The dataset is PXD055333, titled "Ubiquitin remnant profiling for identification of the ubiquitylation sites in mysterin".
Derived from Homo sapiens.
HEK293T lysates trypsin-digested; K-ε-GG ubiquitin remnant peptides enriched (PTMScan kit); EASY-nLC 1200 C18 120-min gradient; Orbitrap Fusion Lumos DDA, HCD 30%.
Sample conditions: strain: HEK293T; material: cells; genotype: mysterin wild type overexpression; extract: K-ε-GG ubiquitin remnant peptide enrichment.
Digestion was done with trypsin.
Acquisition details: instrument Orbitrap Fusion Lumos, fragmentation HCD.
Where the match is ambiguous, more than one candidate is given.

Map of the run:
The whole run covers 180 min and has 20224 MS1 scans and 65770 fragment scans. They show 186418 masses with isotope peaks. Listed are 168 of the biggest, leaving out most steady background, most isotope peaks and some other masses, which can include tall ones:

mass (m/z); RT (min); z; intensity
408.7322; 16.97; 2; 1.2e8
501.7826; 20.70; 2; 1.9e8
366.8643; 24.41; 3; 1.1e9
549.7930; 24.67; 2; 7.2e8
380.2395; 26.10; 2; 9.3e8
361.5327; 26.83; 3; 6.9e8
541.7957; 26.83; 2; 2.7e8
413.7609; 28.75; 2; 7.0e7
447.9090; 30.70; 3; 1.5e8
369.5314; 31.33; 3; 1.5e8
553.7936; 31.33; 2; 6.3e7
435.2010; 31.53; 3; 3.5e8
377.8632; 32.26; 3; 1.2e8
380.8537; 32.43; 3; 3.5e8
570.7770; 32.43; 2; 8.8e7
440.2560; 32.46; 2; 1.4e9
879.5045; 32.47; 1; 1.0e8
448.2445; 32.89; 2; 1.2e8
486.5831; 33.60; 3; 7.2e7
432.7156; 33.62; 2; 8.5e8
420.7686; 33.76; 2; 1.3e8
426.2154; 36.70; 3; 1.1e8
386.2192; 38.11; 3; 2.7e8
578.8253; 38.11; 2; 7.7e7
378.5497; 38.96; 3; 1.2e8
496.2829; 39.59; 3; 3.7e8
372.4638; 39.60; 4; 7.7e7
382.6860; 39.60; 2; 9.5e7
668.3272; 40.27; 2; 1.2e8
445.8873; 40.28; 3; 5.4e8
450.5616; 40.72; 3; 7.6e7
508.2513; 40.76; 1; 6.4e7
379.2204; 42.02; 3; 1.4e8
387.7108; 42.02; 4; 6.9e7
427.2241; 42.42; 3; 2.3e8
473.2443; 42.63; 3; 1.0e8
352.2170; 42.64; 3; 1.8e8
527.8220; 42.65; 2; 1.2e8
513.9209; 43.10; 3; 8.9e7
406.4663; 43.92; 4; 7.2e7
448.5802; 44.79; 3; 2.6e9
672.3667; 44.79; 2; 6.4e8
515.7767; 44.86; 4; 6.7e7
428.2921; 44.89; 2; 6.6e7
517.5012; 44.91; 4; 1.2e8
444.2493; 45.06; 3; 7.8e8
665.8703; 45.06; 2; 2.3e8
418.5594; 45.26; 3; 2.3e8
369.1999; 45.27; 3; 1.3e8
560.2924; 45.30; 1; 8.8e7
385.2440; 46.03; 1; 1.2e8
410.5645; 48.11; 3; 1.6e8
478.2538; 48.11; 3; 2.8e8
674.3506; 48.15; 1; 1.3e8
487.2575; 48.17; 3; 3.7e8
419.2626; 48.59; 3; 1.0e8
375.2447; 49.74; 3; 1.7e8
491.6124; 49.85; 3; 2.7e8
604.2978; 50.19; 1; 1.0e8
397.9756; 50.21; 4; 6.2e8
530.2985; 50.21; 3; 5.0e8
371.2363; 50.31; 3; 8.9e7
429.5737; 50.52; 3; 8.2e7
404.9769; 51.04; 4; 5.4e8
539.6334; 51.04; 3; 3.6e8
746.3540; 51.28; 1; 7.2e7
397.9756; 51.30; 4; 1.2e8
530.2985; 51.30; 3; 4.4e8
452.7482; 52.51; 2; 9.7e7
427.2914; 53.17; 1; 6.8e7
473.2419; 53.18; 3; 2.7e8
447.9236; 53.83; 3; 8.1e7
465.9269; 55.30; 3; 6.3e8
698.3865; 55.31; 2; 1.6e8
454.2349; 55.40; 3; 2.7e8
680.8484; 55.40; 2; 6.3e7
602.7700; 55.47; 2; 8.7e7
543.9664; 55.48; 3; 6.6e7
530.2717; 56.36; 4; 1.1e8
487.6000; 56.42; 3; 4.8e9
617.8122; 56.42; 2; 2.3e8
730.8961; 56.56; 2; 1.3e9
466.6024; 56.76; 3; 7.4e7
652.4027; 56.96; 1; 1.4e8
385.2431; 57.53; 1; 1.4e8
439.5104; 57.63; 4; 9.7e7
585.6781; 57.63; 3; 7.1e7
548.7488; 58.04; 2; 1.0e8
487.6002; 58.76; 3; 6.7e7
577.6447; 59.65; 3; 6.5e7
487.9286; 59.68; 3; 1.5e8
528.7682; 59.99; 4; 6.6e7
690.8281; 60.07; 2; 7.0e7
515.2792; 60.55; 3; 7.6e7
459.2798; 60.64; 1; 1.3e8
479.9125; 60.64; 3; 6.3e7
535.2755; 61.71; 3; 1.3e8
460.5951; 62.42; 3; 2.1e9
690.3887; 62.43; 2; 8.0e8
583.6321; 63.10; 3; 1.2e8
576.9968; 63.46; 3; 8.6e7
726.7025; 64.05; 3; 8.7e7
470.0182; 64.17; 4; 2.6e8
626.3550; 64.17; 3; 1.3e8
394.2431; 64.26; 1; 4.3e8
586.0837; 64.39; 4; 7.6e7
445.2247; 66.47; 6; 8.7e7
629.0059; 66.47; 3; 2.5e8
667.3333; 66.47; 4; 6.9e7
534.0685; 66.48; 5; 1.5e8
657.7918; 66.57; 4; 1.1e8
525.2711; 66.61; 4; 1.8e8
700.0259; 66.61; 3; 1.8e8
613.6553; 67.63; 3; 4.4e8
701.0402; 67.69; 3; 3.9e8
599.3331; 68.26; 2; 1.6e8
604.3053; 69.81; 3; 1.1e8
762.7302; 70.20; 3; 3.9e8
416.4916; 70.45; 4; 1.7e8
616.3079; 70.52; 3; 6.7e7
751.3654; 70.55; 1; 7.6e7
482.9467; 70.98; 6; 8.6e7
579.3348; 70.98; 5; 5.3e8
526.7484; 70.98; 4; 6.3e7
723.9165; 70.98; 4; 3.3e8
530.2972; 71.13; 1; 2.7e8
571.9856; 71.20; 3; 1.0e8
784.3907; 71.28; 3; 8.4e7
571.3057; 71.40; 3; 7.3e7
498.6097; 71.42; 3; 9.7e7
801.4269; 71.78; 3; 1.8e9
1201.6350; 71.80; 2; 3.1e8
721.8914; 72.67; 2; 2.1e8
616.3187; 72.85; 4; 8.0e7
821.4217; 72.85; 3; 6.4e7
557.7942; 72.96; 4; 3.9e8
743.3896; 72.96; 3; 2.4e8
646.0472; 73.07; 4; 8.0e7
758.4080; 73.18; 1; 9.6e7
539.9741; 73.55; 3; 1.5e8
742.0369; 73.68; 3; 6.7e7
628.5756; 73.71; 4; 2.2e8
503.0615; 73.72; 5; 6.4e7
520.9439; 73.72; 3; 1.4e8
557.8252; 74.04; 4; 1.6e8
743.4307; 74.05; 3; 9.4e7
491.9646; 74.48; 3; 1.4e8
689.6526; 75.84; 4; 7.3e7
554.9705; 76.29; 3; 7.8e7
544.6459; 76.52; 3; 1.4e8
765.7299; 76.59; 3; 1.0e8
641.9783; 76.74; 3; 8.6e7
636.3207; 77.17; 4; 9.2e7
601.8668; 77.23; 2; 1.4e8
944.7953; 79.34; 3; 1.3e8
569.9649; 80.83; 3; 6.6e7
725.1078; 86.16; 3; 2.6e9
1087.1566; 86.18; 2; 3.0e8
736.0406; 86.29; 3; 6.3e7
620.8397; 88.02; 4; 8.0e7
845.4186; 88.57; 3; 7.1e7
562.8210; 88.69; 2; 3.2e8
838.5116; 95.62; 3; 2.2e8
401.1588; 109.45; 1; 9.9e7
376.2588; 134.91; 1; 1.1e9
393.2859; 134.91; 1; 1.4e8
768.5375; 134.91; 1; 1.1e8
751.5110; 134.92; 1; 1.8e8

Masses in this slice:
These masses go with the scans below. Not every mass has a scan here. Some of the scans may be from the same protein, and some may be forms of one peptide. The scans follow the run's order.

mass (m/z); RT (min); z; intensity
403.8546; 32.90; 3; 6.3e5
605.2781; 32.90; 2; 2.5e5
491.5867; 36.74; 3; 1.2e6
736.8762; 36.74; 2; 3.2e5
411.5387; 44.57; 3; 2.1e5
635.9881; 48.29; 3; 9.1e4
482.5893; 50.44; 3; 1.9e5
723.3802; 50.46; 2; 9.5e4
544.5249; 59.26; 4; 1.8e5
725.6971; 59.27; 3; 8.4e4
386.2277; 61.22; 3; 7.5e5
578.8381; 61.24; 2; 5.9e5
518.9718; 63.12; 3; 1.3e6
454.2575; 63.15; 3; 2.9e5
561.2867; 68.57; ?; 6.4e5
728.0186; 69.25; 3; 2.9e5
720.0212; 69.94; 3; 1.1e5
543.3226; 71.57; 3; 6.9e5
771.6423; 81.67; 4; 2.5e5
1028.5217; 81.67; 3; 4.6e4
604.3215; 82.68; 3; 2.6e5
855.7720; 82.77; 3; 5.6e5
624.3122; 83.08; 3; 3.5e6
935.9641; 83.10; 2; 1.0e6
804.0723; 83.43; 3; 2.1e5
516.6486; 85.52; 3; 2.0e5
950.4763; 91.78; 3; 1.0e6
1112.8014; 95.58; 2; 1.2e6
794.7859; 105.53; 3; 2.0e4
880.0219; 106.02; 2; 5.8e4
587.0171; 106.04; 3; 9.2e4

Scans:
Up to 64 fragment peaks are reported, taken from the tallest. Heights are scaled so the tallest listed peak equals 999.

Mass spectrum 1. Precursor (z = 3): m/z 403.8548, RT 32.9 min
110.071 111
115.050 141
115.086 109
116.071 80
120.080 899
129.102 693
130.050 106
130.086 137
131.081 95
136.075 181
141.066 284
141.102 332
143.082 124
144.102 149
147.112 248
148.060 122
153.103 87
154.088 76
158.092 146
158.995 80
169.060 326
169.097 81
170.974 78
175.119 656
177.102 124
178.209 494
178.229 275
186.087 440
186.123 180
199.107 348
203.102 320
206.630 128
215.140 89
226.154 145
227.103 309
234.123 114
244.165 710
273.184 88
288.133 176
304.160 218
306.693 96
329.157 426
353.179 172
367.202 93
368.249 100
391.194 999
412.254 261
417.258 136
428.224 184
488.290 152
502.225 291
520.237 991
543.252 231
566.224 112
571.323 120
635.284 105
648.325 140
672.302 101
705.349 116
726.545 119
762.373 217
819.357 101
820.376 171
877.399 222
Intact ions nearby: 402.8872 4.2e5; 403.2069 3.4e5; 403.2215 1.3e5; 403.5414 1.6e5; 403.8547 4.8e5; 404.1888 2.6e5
Ions assigned: 391.194 y3 | 520.237 y4 | 120.080 imm F | 175.119 y1 | 186.087 b2 | 169.060 b2-NH3 | 502.225 y4-H2O | 877.399 y6 | 304.160 y2 | 762.373 y5 | 158.092 a2 | 672.302 b5-H2O | 819.357 b6
Shortlist:
- ANFDK[+114.0429]ESER, 99%
Source protein: Importin subunit beta-1 (KPNB1, Q14974)

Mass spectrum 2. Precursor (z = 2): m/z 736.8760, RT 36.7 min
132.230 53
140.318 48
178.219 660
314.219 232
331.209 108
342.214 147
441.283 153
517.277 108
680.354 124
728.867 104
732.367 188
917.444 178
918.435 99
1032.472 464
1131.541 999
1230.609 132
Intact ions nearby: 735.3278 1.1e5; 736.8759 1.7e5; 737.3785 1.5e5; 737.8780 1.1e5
Ions assigned: 1131.541 y11 | 1032.472 y10 | 314.219 a2 | 732.367 y7 | 917.444 y9 | 441.283 b3 | 342.214 b2 | 1230.609 y12 | 331.209 y3 | 517.277 y5
Shortlist:
- K[+114.0429]VVDNASQGEGVR, 99%
Source protein: Serine/threonine-protein kinase SMG1 (SMG1, Q96Q15)

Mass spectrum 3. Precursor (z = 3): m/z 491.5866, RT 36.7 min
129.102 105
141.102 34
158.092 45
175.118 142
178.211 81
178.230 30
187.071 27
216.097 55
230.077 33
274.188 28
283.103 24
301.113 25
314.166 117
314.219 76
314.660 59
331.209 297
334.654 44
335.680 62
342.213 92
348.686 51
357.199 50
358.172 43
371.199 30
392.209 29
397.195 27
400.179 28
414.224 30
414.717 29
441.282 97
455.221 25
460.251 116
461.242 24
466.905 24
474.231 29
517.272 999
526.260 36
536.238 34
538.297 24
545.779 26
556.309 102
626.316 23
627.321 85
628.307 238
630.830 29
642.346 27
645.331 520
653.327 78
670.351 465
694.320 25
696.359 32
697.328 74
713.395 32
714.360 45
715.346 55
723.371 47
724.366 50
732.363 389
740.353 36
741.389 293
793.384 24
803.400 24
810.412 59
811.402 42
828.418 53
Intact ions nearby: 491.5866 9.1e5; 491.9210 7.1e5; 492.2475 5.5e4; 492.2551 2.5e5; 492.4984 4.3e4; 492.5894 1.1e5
Same neutral mass as scan 2, at another charge and at about the same time. Shared peaks include that scan's b2, b3, y3, y5 and y7.
Ions assigned: 517.272 y5 | 645.331 y6 | 670.351 b5 | 732.363 y7 | 331.209 y3 | 741.389 b6 | 628.307 y6-NH3 | 175.118 y1 | 314.166 y6-H2O^2 | 460.251 y4 | 556.309 b4 | 441.282 b3 | 342.213 b2 | 627.321 y6-H2O | 653.327 b5-NH3 | 314.219 a2 | 335.680 b5^2 | 810.412 b7-H2O | 216.097 internal SQ | 828.418 b7 | 724.366 b6-NH3 | 723.371 b6-H2O | 158.092 y1-NH3 | 358.172 y7-NH3^2 | 230.077 internal DN | 713.395 a6 | 371.199 b6^2 | 414.717 b7^2 | 274.188 y2 | 400.179 internal VDNA | 187.071 internal GE | 301.113 internal DNA | 803.400 y8 | 538.297 b4-H2O
Shortlist:
- K[+114.0429]VVDNASQGEGVR, 99%
Source protein: Serine/threonine-protein kinase SMG1 (SMG1, Q96Q15)

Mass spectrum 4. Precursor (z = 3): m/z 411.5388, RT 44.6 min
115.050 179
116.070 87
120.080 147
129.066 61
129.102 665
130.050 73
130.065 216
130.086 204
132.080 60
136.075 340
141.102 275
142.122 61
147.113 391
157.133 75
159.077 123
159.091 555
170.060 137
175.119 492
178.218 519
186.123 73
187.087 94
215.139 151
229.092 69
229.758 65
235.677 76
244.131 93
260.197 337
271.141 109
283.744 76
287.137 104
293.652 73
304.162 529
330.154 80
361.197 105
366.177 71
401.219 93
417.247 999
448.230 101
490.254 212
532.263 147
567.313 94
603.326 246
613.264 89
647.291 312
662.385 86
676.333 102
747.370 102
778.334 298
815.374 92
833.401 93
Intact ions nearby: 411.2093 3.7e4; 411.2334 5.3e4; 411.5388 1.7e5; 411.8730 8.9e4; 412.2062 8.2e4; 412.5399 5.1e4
Ions assigned: 417.247 y3 | 159.091 imm W | 304.162 y2 | 175.119 y1 | 603.326 y4 | 159.077 b2 | 287.137 y2-NH3 | 401.219 b3 | 815.374 y6-NH3 | 613.264 b5-NH3 | 293.652 y4-NH3^2
Shortlist:
- TGK[+114.0429]DNWLER, 99%
Source protein: Serine/threonine-protein kinase SMG1 (SMG1, Q96Q15)

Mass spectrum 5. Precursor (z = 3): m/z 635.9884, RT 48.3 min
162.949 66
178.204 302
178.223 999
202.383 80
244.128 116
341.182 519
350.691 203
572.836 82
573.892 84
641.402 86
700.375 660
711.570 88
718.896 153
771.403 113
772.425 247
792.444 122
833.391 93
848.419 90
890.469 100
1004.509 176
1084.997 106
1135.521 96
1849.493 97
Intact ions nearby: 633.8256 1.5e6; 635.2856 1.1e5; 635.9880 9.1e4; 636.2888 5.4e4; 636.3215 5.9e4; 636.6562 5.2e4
Ions assigned: 700.375 y6 | 350.691 y6^2 | 1004.509 b7 | 771.403 y7 | 890.469 b6
Shortlist:
- LK[+114.0429]EIYENMAPGENKR, 90%
Source protein: 26S proteasome non-ATPase regulatory subunit 2 (PSMD2, Q13200)

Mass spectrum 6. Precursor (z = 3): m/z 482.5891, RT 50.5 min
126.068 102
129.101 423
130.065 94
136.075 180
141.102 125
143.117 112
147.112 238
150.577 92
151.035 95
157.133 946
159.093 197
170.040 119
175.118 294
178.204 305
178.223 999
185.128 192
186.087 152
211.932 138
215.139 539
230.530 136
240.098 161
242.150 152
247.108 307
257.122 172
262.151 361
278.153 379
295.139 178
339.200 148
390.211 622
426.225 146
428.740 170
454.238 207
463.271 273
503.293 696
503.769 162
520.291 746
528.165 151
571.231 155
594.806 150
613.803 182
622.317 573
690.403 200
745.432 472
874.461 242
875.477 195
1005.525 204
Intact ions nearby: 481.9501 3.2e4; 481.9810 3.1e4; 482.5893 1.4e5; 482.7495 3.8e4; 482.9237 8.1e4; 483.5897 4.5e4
Ions assigned: 157.133 a2 | 503.293 y4 | 390.211 y3 | 622.317 y10-H2O^2 | 745.432 y5 | 262.151 y2 | 175.118 y1 | 874.461 y6 | 1005.525 y7 | 185.128 b2 | 257.122 internal QGA | 428.740 y6-H2O^2
Shortlist:
- ALQGAMEK[+114.0429]LQSR, 99%
Source protein: Golgin subfamily A member 2 (GOLGA2, Q08379)

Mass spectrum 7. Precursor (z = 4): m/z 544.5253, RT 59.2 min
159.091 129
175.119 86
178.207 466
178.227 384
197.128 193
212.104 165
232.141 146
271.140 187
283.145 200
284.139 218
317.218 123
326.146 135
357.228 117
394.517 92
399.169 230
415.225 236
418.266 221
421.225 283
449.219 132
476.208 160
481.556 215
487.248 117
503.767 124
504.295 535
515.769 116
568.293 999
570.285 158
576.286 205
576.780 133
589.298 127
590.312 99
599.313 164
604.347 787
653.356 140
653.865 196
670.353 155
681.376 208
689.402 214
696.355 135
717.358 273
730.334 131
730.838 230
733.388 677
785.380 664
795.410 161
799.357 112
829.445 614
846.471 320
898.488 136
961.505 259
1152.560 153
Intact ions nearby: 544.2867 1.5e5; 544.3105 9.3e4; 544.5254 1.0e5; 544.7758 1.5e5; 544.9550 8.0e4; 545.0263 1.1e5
Ions assigned: 568.293 y4 | 504.295 y4-CH4SO | 421.225 y3 | 681.376 y5 | 576.286 b9-H2O^2 | 576.780 b9-NH3^2 | 503.767 y8^2 | 357.228 y3-CH4SO | 175.119 y1
Shortlist:
- QLAQYHAK[+114.0429]DPNNLFM[+15.9949]VR, 90%
Source protein: 26S proteasome non-ATPase regulatory subunit 2 (PSMD2, Q13200)

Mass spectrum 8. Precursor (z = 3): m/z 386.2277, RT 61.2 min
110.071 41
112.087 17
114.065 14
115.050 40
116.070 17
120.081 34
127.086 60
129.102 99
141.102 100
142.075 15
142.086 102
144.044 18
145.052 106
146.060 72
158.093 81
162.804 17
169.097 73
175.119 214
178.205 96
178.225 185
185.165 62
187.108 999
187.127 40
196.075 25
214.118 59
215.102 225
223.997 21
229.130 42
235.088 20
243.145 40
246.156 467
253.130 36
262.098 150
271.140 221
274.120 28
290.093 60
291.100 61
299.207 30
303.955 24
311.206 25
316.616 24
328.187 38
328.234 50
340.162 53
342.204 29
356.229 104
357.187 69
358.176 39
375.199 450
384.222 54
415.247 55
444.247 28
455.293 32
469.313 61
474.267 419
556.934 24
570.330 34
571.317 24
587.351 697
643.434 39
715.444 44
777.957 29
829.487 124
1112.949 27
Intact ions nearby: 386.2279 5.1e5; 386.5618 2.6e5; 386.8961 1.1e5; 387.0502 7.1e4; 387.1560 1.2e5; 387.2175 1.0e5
Ions assigned: 187.108 a2 | 587.351 y5 | 246.156 y2 | 375.199 y3 | 474.267 y4 | 215.102 b2 | 175.119 y1 | 829.487 y6 | 356.229 internal LK[+114.0429] | 158.093 y1-NH3 | 357.187 y3-H2O | 469.313 internal LK[+114.0429]L | 415.247 y6^2 | 328.234 internal LK[+114.0429]-CO | 229.130 y2-NH3 | 358.176 y3-NH3 | 328.187 b3 | 570.330 b4 | 342.204 b5^2 | 112.087 imm R-NH3
Shortlist:
- DVLK[+114.0429]LVEAR, 99%
Source protein: Importin subunit beta-1 (KPNB1, Q14974)

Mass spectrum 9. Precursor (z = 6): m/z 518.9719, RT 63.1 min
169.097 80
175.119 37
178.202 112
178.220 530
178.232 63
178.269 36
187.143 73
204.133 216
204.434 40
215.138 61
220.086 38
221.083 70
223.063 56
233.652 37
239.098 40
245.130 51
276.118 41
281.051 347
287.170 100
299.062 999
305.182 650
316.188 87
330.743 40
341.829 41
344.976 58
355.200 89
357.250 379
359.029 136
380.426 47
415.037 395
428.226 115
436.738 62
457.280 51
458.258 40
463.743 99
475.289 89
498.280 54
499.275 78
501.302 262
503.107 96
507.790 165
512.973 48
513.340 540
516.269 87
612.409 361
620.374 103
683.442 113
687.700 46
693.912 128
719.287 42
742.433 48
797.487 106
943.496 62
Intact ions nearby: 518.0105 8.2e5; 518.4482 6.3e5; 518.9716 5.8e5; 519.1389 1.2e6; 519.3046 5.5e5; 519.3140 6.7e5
Ions assigned: -
Shortlist: no reliable match

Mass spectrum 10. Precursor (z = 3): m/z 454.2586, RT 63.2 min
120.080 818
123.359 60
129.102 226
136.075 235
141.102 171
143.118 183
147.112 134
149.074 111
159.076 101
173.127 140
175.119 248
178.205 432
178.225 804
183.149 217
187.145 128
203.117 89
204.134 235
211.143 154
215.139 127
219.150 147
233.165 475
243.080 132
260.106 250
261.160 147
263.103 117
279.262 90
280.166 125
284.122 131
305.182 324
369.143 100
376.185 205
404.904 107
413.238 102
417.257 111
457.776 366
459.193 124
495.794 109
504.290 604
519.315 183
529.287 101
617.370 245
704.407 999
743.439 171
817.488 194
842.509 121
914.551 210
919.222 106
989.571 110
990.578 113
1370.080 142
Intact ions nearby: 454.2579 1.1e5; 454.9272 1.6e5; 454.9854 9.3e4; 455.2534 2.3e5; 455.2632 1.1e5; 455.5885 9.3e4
Ions assigned: 704.407 y5 | 120.080 imm F | 504.290 y3 | 233.165 a2 | 457.776 y7^2 | 175.119 y1 | 617.370 y4 | 183.149 internal PL-CO | 914.551 y7 | 376.185 b3 | 817.488 y6 | 211.143 internal PL | 261.160 b2 | 284.122 internal DAP | 263.103 internal FD | 417.257 y2
Shortlist:
- LFDAPLSISK[+114.0429]R, 99%
Source protein: WASH complex subunit 1 (WASHC1, A8K0Z3) (or a close relative)

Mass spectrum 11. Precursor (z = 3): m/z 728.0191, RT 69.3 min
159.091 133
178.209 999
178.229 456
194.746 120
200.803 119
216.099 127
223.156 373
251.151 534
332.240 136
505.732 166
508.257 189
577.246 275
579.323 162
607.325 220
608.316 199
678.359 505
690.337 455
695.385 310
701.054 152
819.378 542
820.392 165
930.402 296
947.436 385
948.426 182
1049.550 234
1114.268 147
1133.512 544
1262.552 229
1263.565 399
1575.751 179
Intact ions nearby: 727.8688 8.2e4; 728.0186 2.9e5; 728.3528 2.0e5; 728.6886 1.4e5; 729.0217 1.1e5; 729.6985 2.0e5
Ions assigned: 1133.512 y9 | 819.378 y7 | 251.151 b2 | 678.359 b7 | 690.337 y6 | 947.436 y8 | 223.156 a2 | 930.402 y8-NH3 | 577.246 y5 | 1049.550 b9 | 1262.552 y10 | 607.325 b6 | 508.257 b5 | 1575.751 y12 | 159.091 imm W
Shortlist:
- HLAGEVAK[+114.0429]EWQELDDAEK, 99%
Source protein: 26S proteasome non-ATPase regulatory subunit 2 (PSMD2, Q13200)

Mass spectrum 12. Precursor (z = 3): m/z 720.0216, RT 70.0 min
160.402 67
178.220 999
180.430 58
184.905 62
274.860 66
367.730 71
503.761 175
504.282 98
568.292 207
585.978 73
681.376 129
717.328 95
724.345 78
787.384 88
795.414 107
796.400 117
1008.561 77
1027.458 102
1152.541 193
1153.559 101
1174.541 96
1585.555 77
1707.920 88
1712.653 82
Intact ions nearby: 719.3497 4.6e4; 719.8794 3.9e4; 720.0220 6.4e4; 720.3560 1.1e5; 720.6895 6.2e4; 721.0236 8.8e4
Against scan 7, this peptide measures about 17.03 Da lighter. Recurring here: scan 7's y4, y5 and y8^2.
Ions assigned: 568.292 y4 | 1152.541 b9 | 503.761 y8^2 | 681.376 y5 | 795.414 y6 | 724.345 b6
Shortlist:
- [-17.0265]-QLAQYHAK[+114.0429]DPNNLFM[+15.9949]VR, 90%
Source protein: 26S proteasome non-ATPase regulatory subunit 2 (PSMD2, Q13200)

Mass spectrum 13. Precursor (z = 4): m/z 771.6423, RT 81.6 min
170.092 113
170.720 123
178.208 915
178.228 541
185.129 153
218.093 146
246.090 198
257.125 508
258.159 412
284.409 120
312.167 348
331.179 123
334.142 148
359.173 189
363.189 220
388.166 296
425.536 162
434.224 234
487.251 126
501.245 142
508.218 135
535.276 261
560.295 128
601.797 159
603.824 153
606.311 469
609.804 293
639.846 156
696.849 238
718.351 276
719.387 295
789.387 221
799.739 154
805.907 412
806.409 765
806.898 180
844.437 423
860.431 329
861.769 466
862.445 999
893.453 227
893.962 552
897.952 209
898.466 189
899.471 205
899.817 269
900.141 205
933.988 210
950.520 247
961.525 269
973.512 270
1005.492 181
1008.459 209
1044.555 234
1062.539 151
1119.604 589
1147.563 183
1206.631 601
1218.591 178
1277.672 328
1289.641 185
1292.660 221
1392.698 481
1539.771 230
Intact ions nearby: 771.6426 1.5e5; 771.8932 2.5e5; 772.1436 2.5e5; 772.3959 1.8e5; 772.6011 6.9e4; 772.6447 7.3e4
Ions assigned: 862.445 y16^2 | 806.409 b8 | 1206.631 y11 | 1119.604 y10 | 257.125 b3 | 1392.698 y13 | 606.311 y6 | 861.769 y25^3 | 805.907 y15^2 | 1277.672 y12 | 388.166 b4 | 719.387 y7 | 609.804 b12^2 | 961.525 y8 | 535.276 y5 | 696.849 y13^2 | 1044.555 y9-H2O | 434.224 y4 | 1539.771 y14 | 363.189 y3 | 897.952 y17^2 | 1008.459 b10 | 899.471 y26^3 | 246.090 internal NM | 359.173 internal NMI | 1289.641 b13 | 1218.591 b12 | 603.824 y11^2 | 185.129 internal LA | 334.142 internal AFD | 501.245 b5 | 508.218 internal PAHDS | 560.295 y10^2
Shortlist:
- AANMIPAHDSPLAALAFDASGTK[+114.0429]LATASEK, 99%
Source protein: WD repeat domain phosphoinositide-interacting protein 2 (WIPI2, Q9Y4P8)

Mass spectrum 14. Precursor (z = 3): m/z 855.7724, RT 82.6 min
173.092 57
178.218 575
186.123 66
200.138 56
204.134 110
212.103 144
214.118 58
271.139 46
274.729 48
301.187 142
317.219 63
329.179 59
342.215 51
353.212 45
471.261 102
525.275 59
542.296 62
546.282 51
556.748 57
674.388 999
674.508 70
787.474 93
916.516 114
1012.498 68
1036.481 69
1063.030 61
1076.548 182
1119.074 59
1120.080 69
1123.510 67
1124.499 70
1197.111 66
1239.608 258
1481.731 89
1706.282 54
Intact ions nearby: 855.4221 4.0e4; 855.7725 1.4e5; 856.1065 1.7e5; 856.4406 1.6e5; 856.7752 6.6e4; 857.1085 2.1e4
Ions assigned: 674.388 y6 | 1239.608 y10 | 1076.548 y9 | 212.103 b3-H2O | 301.187 a4 | 916.516 y8 | 204.134 y2 | 471.261 internal LPPY | 787.474 y7 | 1481.731 y11 | 1012.498 y16^2 | 186.123 y2-H2O | 1197.111 y20^2 | 317.219 y3 | 542.296 b6 | 329.179 b4 | 1119.074 y18^2 | 525.275 b6-NH3 | 214.118 internal VN | 173.092 b2 | 271.139 internal GVN
Shortlist:
- ATGVNVNISDLK[+114.0429]YC[+57.0215]ELPPYLGK, 99%
Source protein: Lysophospholipase D GDPD1 (GDPD1, Q8N9F7)

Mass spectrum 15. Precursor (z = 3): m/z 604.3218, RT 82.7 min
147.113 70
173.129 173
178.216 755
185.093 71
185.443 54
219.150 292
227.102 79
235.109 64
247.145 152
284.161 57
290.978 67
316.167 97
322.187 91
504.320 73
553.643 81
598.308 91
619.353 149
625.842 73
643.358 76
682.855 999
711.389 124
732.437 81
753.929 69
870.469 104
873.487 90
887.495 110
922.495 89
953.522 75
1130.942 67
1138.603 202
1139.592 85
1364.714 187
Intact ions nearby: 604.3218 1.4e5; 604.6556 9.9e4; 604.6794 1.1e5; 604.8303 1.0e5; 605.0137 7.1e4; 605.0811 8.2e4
Ions assigned: 682.855 y10^2 | 219.150 a2 | 1138.603 y8 | 1364.714 y10 | 247.145 b2 | 711.389 y5 | 316.167 b3-H2O | 322.187 y2 | 598.308 y4 | 227.102 internal PE | 953.522 y6 | 235.109 internal FS
Shortlist:
- VFSIPEGQK[+114.0429]LFEFR, 99%
Source protein: WD repeat domain phosphoinositide-interacting protein 2 (WIPI2, Q9Y4P8)

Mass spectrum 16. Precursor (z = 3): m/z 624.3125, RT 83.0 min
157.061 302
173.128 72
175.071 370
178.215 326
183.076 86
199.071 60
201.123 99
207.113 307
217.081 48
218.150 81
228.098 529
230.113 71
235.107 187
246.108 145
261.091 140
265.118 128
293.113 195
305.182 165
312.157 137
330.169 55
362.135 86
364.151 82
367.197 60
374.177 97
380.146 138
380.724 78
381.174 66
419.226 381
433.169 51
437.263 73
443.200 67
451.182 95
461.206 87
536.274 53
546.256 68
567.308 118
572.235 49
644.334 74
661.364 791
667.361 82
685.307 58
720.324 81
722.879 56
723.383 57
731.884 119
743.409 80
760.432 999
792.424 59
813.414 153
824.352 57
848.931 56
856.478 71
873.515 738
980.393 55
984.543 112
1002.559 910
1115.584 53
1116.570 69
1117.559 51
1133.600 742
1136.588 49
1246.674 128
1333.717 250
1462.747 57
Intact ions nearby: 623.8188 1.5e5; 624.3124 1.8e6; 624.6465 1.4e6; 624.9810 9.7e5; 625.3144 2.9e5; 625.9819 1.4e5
Ions assigned: 760.432 y6 | 1002.559 y8 | 661.364 y5 | 1133.600 y9 | 873.515 y7 | 228.098 b3-H2O | 419.226 y4 | 175.071 b2 | 207.113 internal AY-CO | 157.061 b2-H2O | 1333.717 y11 | 293.113 internal YE | 235.107 internal AY | 305.182 y3 | 813.414 y13^2 | 246.108 b3 | 261.091 internal ME | 380.146 internal YES | 312.157 internal ESL-H2O | 265.118 internal YE-CO | 1246.674 y10 | 731.884 y12^2 | 567.308 y9^2 | 984.543 y8-H2O | 201.123 y2-NH3 | 374.177 internal LME | 451.182 internal SAYE | 461.206 internal ESLM | 362.135 internal YES-H2O | 364.151 internal AYE | 667.361 y11^2 | 218.150 y2 | 720.324 b7-H2O | 743.409 y6-NH3 | 380.724 y6^2 | 644.334 y5-NH3 | 437.263 y7^2 | 1116.570 y9-NH3 | 199.071 internal ES-H2O | 723.383 y12-H2O^2 M+1 | 1462.747 y12 | 848.931 y14^2 | 722.879 y12-H2O^2 | 330.169 internal ESL | 1115.584 y9-H2O | 217.081 internal ES
Shortlist:
- SSAYESLMEIVK[+114.0429]NSAK, 99%
Source protein: Importin subunit beta-1 (KPNB1, Q14974)

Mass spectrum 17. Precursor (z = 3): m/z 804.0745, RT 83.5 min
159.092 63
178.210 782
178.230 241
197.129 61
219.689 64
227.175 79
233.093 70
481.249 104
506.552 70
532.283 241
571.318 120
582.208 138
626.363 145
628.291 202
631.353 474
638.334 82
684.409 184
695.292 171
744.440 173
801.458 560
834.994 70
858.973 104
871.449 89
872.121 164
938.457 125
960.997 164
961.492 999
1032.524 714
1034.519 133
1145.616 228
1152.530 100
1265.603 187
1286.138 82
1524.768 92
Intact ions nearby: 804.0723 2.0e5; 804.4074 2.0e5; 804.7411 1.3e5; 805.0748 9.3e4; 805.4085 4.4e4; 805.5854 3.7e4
Ions assigned: 961.492 y9 | 1032.524 y10 | 801.458 y8 | 631.353 y6 | 532.283 y5 | 1145.616 y11 | 1265.603 b11 | 744.440 y7 | 695.292 b6 | 582.208 b5 | 481.249 y9^2 | 1152.530 b10 | 227.175 internal LL
Shortlist:
- SSEDYIK[+114.0429]SGALLAC[+57.0215]GIVNSGVR, 90%
Source protein: 26S proteasome non-ATPase regulatory subunit 2 (PSMD2, Q13200)

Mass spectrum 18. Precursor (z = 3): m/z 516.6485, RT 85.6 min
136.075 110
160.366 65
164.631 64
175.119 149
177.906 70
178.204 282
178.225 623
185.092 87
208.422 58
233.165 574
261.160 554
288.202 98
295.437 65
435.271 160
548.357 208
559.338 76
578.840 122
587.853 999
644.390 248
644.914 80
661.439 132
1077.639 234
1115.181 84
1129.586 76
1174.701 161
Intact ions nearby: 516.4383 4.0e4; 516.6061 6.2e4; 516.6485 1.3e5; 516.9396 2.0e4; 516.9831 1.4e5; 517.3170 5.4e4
Ions assigned: 587.853 y9^2 | 233.165 a2 | 261.160 b2 | 644.390 y10^2 | 1077.639 y8 | 548.357 y4 | 1174.701 y9 | 435.271 y3 | 175.119 y1 | 661.439 y5 | 578.840 y9-H2O^2 | 288.202 y2 | 185.092 internal PS
Shortlist:
- LFIPSSK[+114.0429]LLFLR, 99%
Source protein: Serine/threonine-protein kinase SMG1 (SMG1, Q96Q15)

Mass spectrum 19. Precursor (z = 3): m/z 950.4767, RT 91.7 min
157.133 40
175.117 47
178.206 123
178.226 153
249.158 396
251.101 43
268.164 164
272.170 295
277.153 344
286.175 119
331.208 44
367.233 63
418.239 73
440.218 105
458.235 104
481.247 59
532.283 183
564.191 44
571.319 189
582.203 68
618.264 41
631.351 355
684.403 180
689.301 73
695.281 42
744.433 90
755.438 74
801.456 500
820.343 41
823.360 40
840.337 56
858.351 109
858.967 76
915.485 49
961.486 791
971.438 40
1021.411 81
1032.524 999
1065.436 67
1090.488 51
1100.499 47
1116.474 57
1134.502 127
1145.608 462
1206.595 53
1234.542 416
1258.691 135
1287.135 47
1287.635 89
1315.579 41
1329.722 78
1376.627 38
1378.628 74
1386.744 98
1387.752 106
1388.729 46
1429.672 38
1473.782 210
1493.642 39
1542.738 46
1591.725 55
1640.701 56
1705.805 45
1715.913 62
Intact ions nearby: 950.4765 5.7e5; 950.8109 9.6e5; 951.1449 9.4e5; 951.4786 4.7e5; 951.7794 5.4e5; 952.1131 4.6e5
Against scan 17, this peptide measures about 439.21 Da heavier. The peaks in common include that scan's y5, y6, y7, y8, y9, y9^2, y10 and y11. Moved by the same mass: that scan's b5 to 1021.411 (b8 here), b6 to 1134.502 (b9 here), b10 to 1591.725 (b13 here).
Ions assigned: 1032.524 y10 | 961.486 y9 | 801.456 y8 | 1145.608 y11 | 249.158 a2 | 631.351 y6 | 277.153 b2 | 1473.782 y15 | 532.283 y5 | 1258.691 y12 | 1134.502 b9 | 858.351 b7 | 1387.752 y14 M+1 | 440.218 b3 | 458.235 internal K[+114.0429]SGA | 1386.744 y14 | 744.433 y7 | 1287.635 y23^2 M+1 | 1021.411 b8 | 1329.722 y13 | 418.239 y4 | 1715.913 y16 | 481.247 y9^2 | 840.337 b7-H2O | 1591.725 b13 | 1287.135 y23^2 | 175.117 y1 | 331.208 y3 | 251.101 internal YS | 1376.627 b10
Shortlist:
- YLYSSEDYIK[+114.0429]SGALLAC[+57.0215]GIVNSGVR, 99%
Source protein: 26S proteasome non-ATPase regulatory subunit 2 (PSMD2, Q13200)

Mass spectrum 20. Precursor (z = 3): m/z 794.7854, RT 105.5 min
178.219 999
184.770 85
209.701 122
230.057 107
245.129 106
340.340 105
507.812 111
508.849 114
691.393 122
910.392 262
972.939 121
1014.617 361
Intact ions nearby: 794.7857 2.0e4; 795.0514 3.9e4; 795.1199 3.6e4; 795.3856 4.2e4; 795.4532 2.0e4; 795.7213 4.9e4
Ions assigned: 1014.617 y9 | 691.393 y6 | 507.812 y9^2
Shortlist:
- FYAK[+114.0429]GALQYLVPILTQTLTK, 60%
Source protein: Importin subunit beta-1 (KPNB1, Q14974), if the peptide is right

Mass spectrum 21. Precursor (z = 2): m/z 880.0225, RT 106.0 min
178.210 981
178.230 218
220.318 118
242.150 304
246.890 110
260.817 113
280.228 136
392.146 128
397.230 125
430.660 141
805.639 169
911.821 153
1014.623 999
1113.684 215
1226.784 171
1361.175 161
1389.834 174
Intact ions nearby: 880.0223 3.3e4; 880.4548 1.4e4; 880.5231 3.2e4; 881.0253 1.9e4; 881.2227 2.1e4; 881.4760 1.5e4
Ions assigned: 1014.623 y9 | 242.150 b3 | 1113.684 y10 | 1389.834 y12 | 1226.784 y11
Shortlist:
- GALQYLVPILTQTLTK, 90%
Source protein: Importin subunit beta-1 (KPNB1, Q14974)

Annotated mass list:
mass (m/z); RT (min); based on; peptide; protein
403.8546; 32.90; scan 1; ANFDK[+114.0429]ESER; KPNB1
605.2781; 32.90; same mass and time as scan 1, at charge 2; ANFDK[+114.0429]ESER; KPNB1
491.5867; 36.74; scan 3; K[+114.0429]VVDNASQGEGVR; SMG1
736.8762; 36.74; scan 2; K[+114.0429]VVDNASQGEGVR; SMG1
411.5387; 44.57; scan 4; TGK[+114.0429]DNWLER; SMG1
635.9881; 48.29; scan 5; LK[+114.0429]EIYENMAPGENKR; PSMD2
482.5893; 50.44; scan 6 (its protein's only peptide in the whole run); ALQGAMEK[+114.0429]LQSR; GOLGA2 (rests on one peptide)
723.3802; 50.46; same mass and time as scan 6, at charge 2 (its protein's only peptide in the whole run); ALQGAMEK[+114.0429]LQSR; GOLGA2 (rests on one peptide)
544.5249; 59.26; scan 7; QLAQYHAK[+114.0429]DPNNLFM[+15.9949]VR; PSMD2
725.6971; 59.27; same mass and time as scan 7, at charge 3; QLAQYHAK[+114.0429]DPNNLFM[+15.9949]VR; PSMD2
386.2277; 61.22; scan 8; DVLK[+114.0429]LVEAR; KPNB1
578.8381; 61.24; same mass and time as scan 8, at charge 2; DVLK[+114.0429]LVEAR; KPNB1
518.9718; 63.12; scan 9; no label; -
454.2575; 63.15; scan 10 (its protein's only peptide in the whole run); LFDAPLSISK[+114.0429]R; WASHC1 (or a close relative) (rests on one peptide)
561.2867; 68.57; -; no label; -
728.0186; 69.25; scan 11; HLAGEVAK[+114.0429]EWQELDDAEK; PSMD2
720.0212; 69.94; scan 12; [-17.0265]-QLAQYHAK[+114.0429]DPNNLFM[+15.9949]VR; PSMD2
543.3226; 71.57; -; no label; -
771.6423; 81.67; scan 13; AANMIPAHDSPLAALAFDASGTK[+114.0429]LATASEK; WIPI2
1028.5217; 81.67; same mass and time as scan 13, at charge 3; AANMIPAHDSPLAALAFDASGTK[+114.0429]LATASEK; WIPI2
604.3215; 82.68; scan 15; VFSIPEGQK[+114.0429]LFEFR; WIPI2
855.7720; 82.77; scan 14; ATGVNVNISDLK[+114.0429]YC[+57.0215]ELPPYLGK; GDPD1
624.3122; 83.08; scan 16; SSAYESLMEIVK[+114.0429]NSAK; KPNB1
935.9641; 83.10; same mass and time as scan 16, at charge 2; SSAYESLMEIVK[+114.0429]NSAK; KPNB1
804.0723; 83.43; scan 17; SSEDYIK[+114.0429]SGALLAC[+57.0215]GIVNSGVR; PSMD2
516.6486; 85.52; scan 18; LFIPSSK[+114.0429]LLFLR; SMG1
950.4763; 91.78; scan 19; YLYSSEDYIK[+114.0429]SGALLAC[+57.0215]GIVNSGVR; PSMD2
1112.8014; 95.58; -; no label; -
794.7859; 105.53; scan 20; FYAK[+114.0429]GALQYLVPILTQTLTK (uncertain); KPNB1, if the peptide is right
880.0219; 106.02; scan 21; GALQYLVPILTQTLTK; KPNB1
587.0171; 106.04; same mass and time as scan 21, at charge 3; GALQYLVPILTQTLTK; KPNB1

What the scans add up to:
- Scans 1, 8, 16 and 21: 4 peptides of Importin subunit beta-1 (KPNB1, Q14974). These scans cover residues 207-215, 317-332, 526-541 and 832-840 of its 876 residues. Scan 20 may belong here too.
- Scans 2, 3, 4 and 18: 3 peptides of Serine/threonine-protein kinase SMG1 (SMG1, Q96Q15). These scans cover residues 523-534, 877-885 and 1632-1644 of its 3661 residues.
- Scans 5, 7, 11, 12, 17 and 19: 5 peptides of 26S proteasome non-ATPase regulatory subunit 2 (PSMD2, Q13200). These scans cover residues 106-120, 161-178, 432-456 and 747-763 of its 908 residues.
- Scans 13 and 15: 2 peptides of WD repeat domain phosphoinositide-interacting protein 2 (WIPI2, Q9Y4P8). These scans cover residues 194-223 and 229-242 of its 454 residues.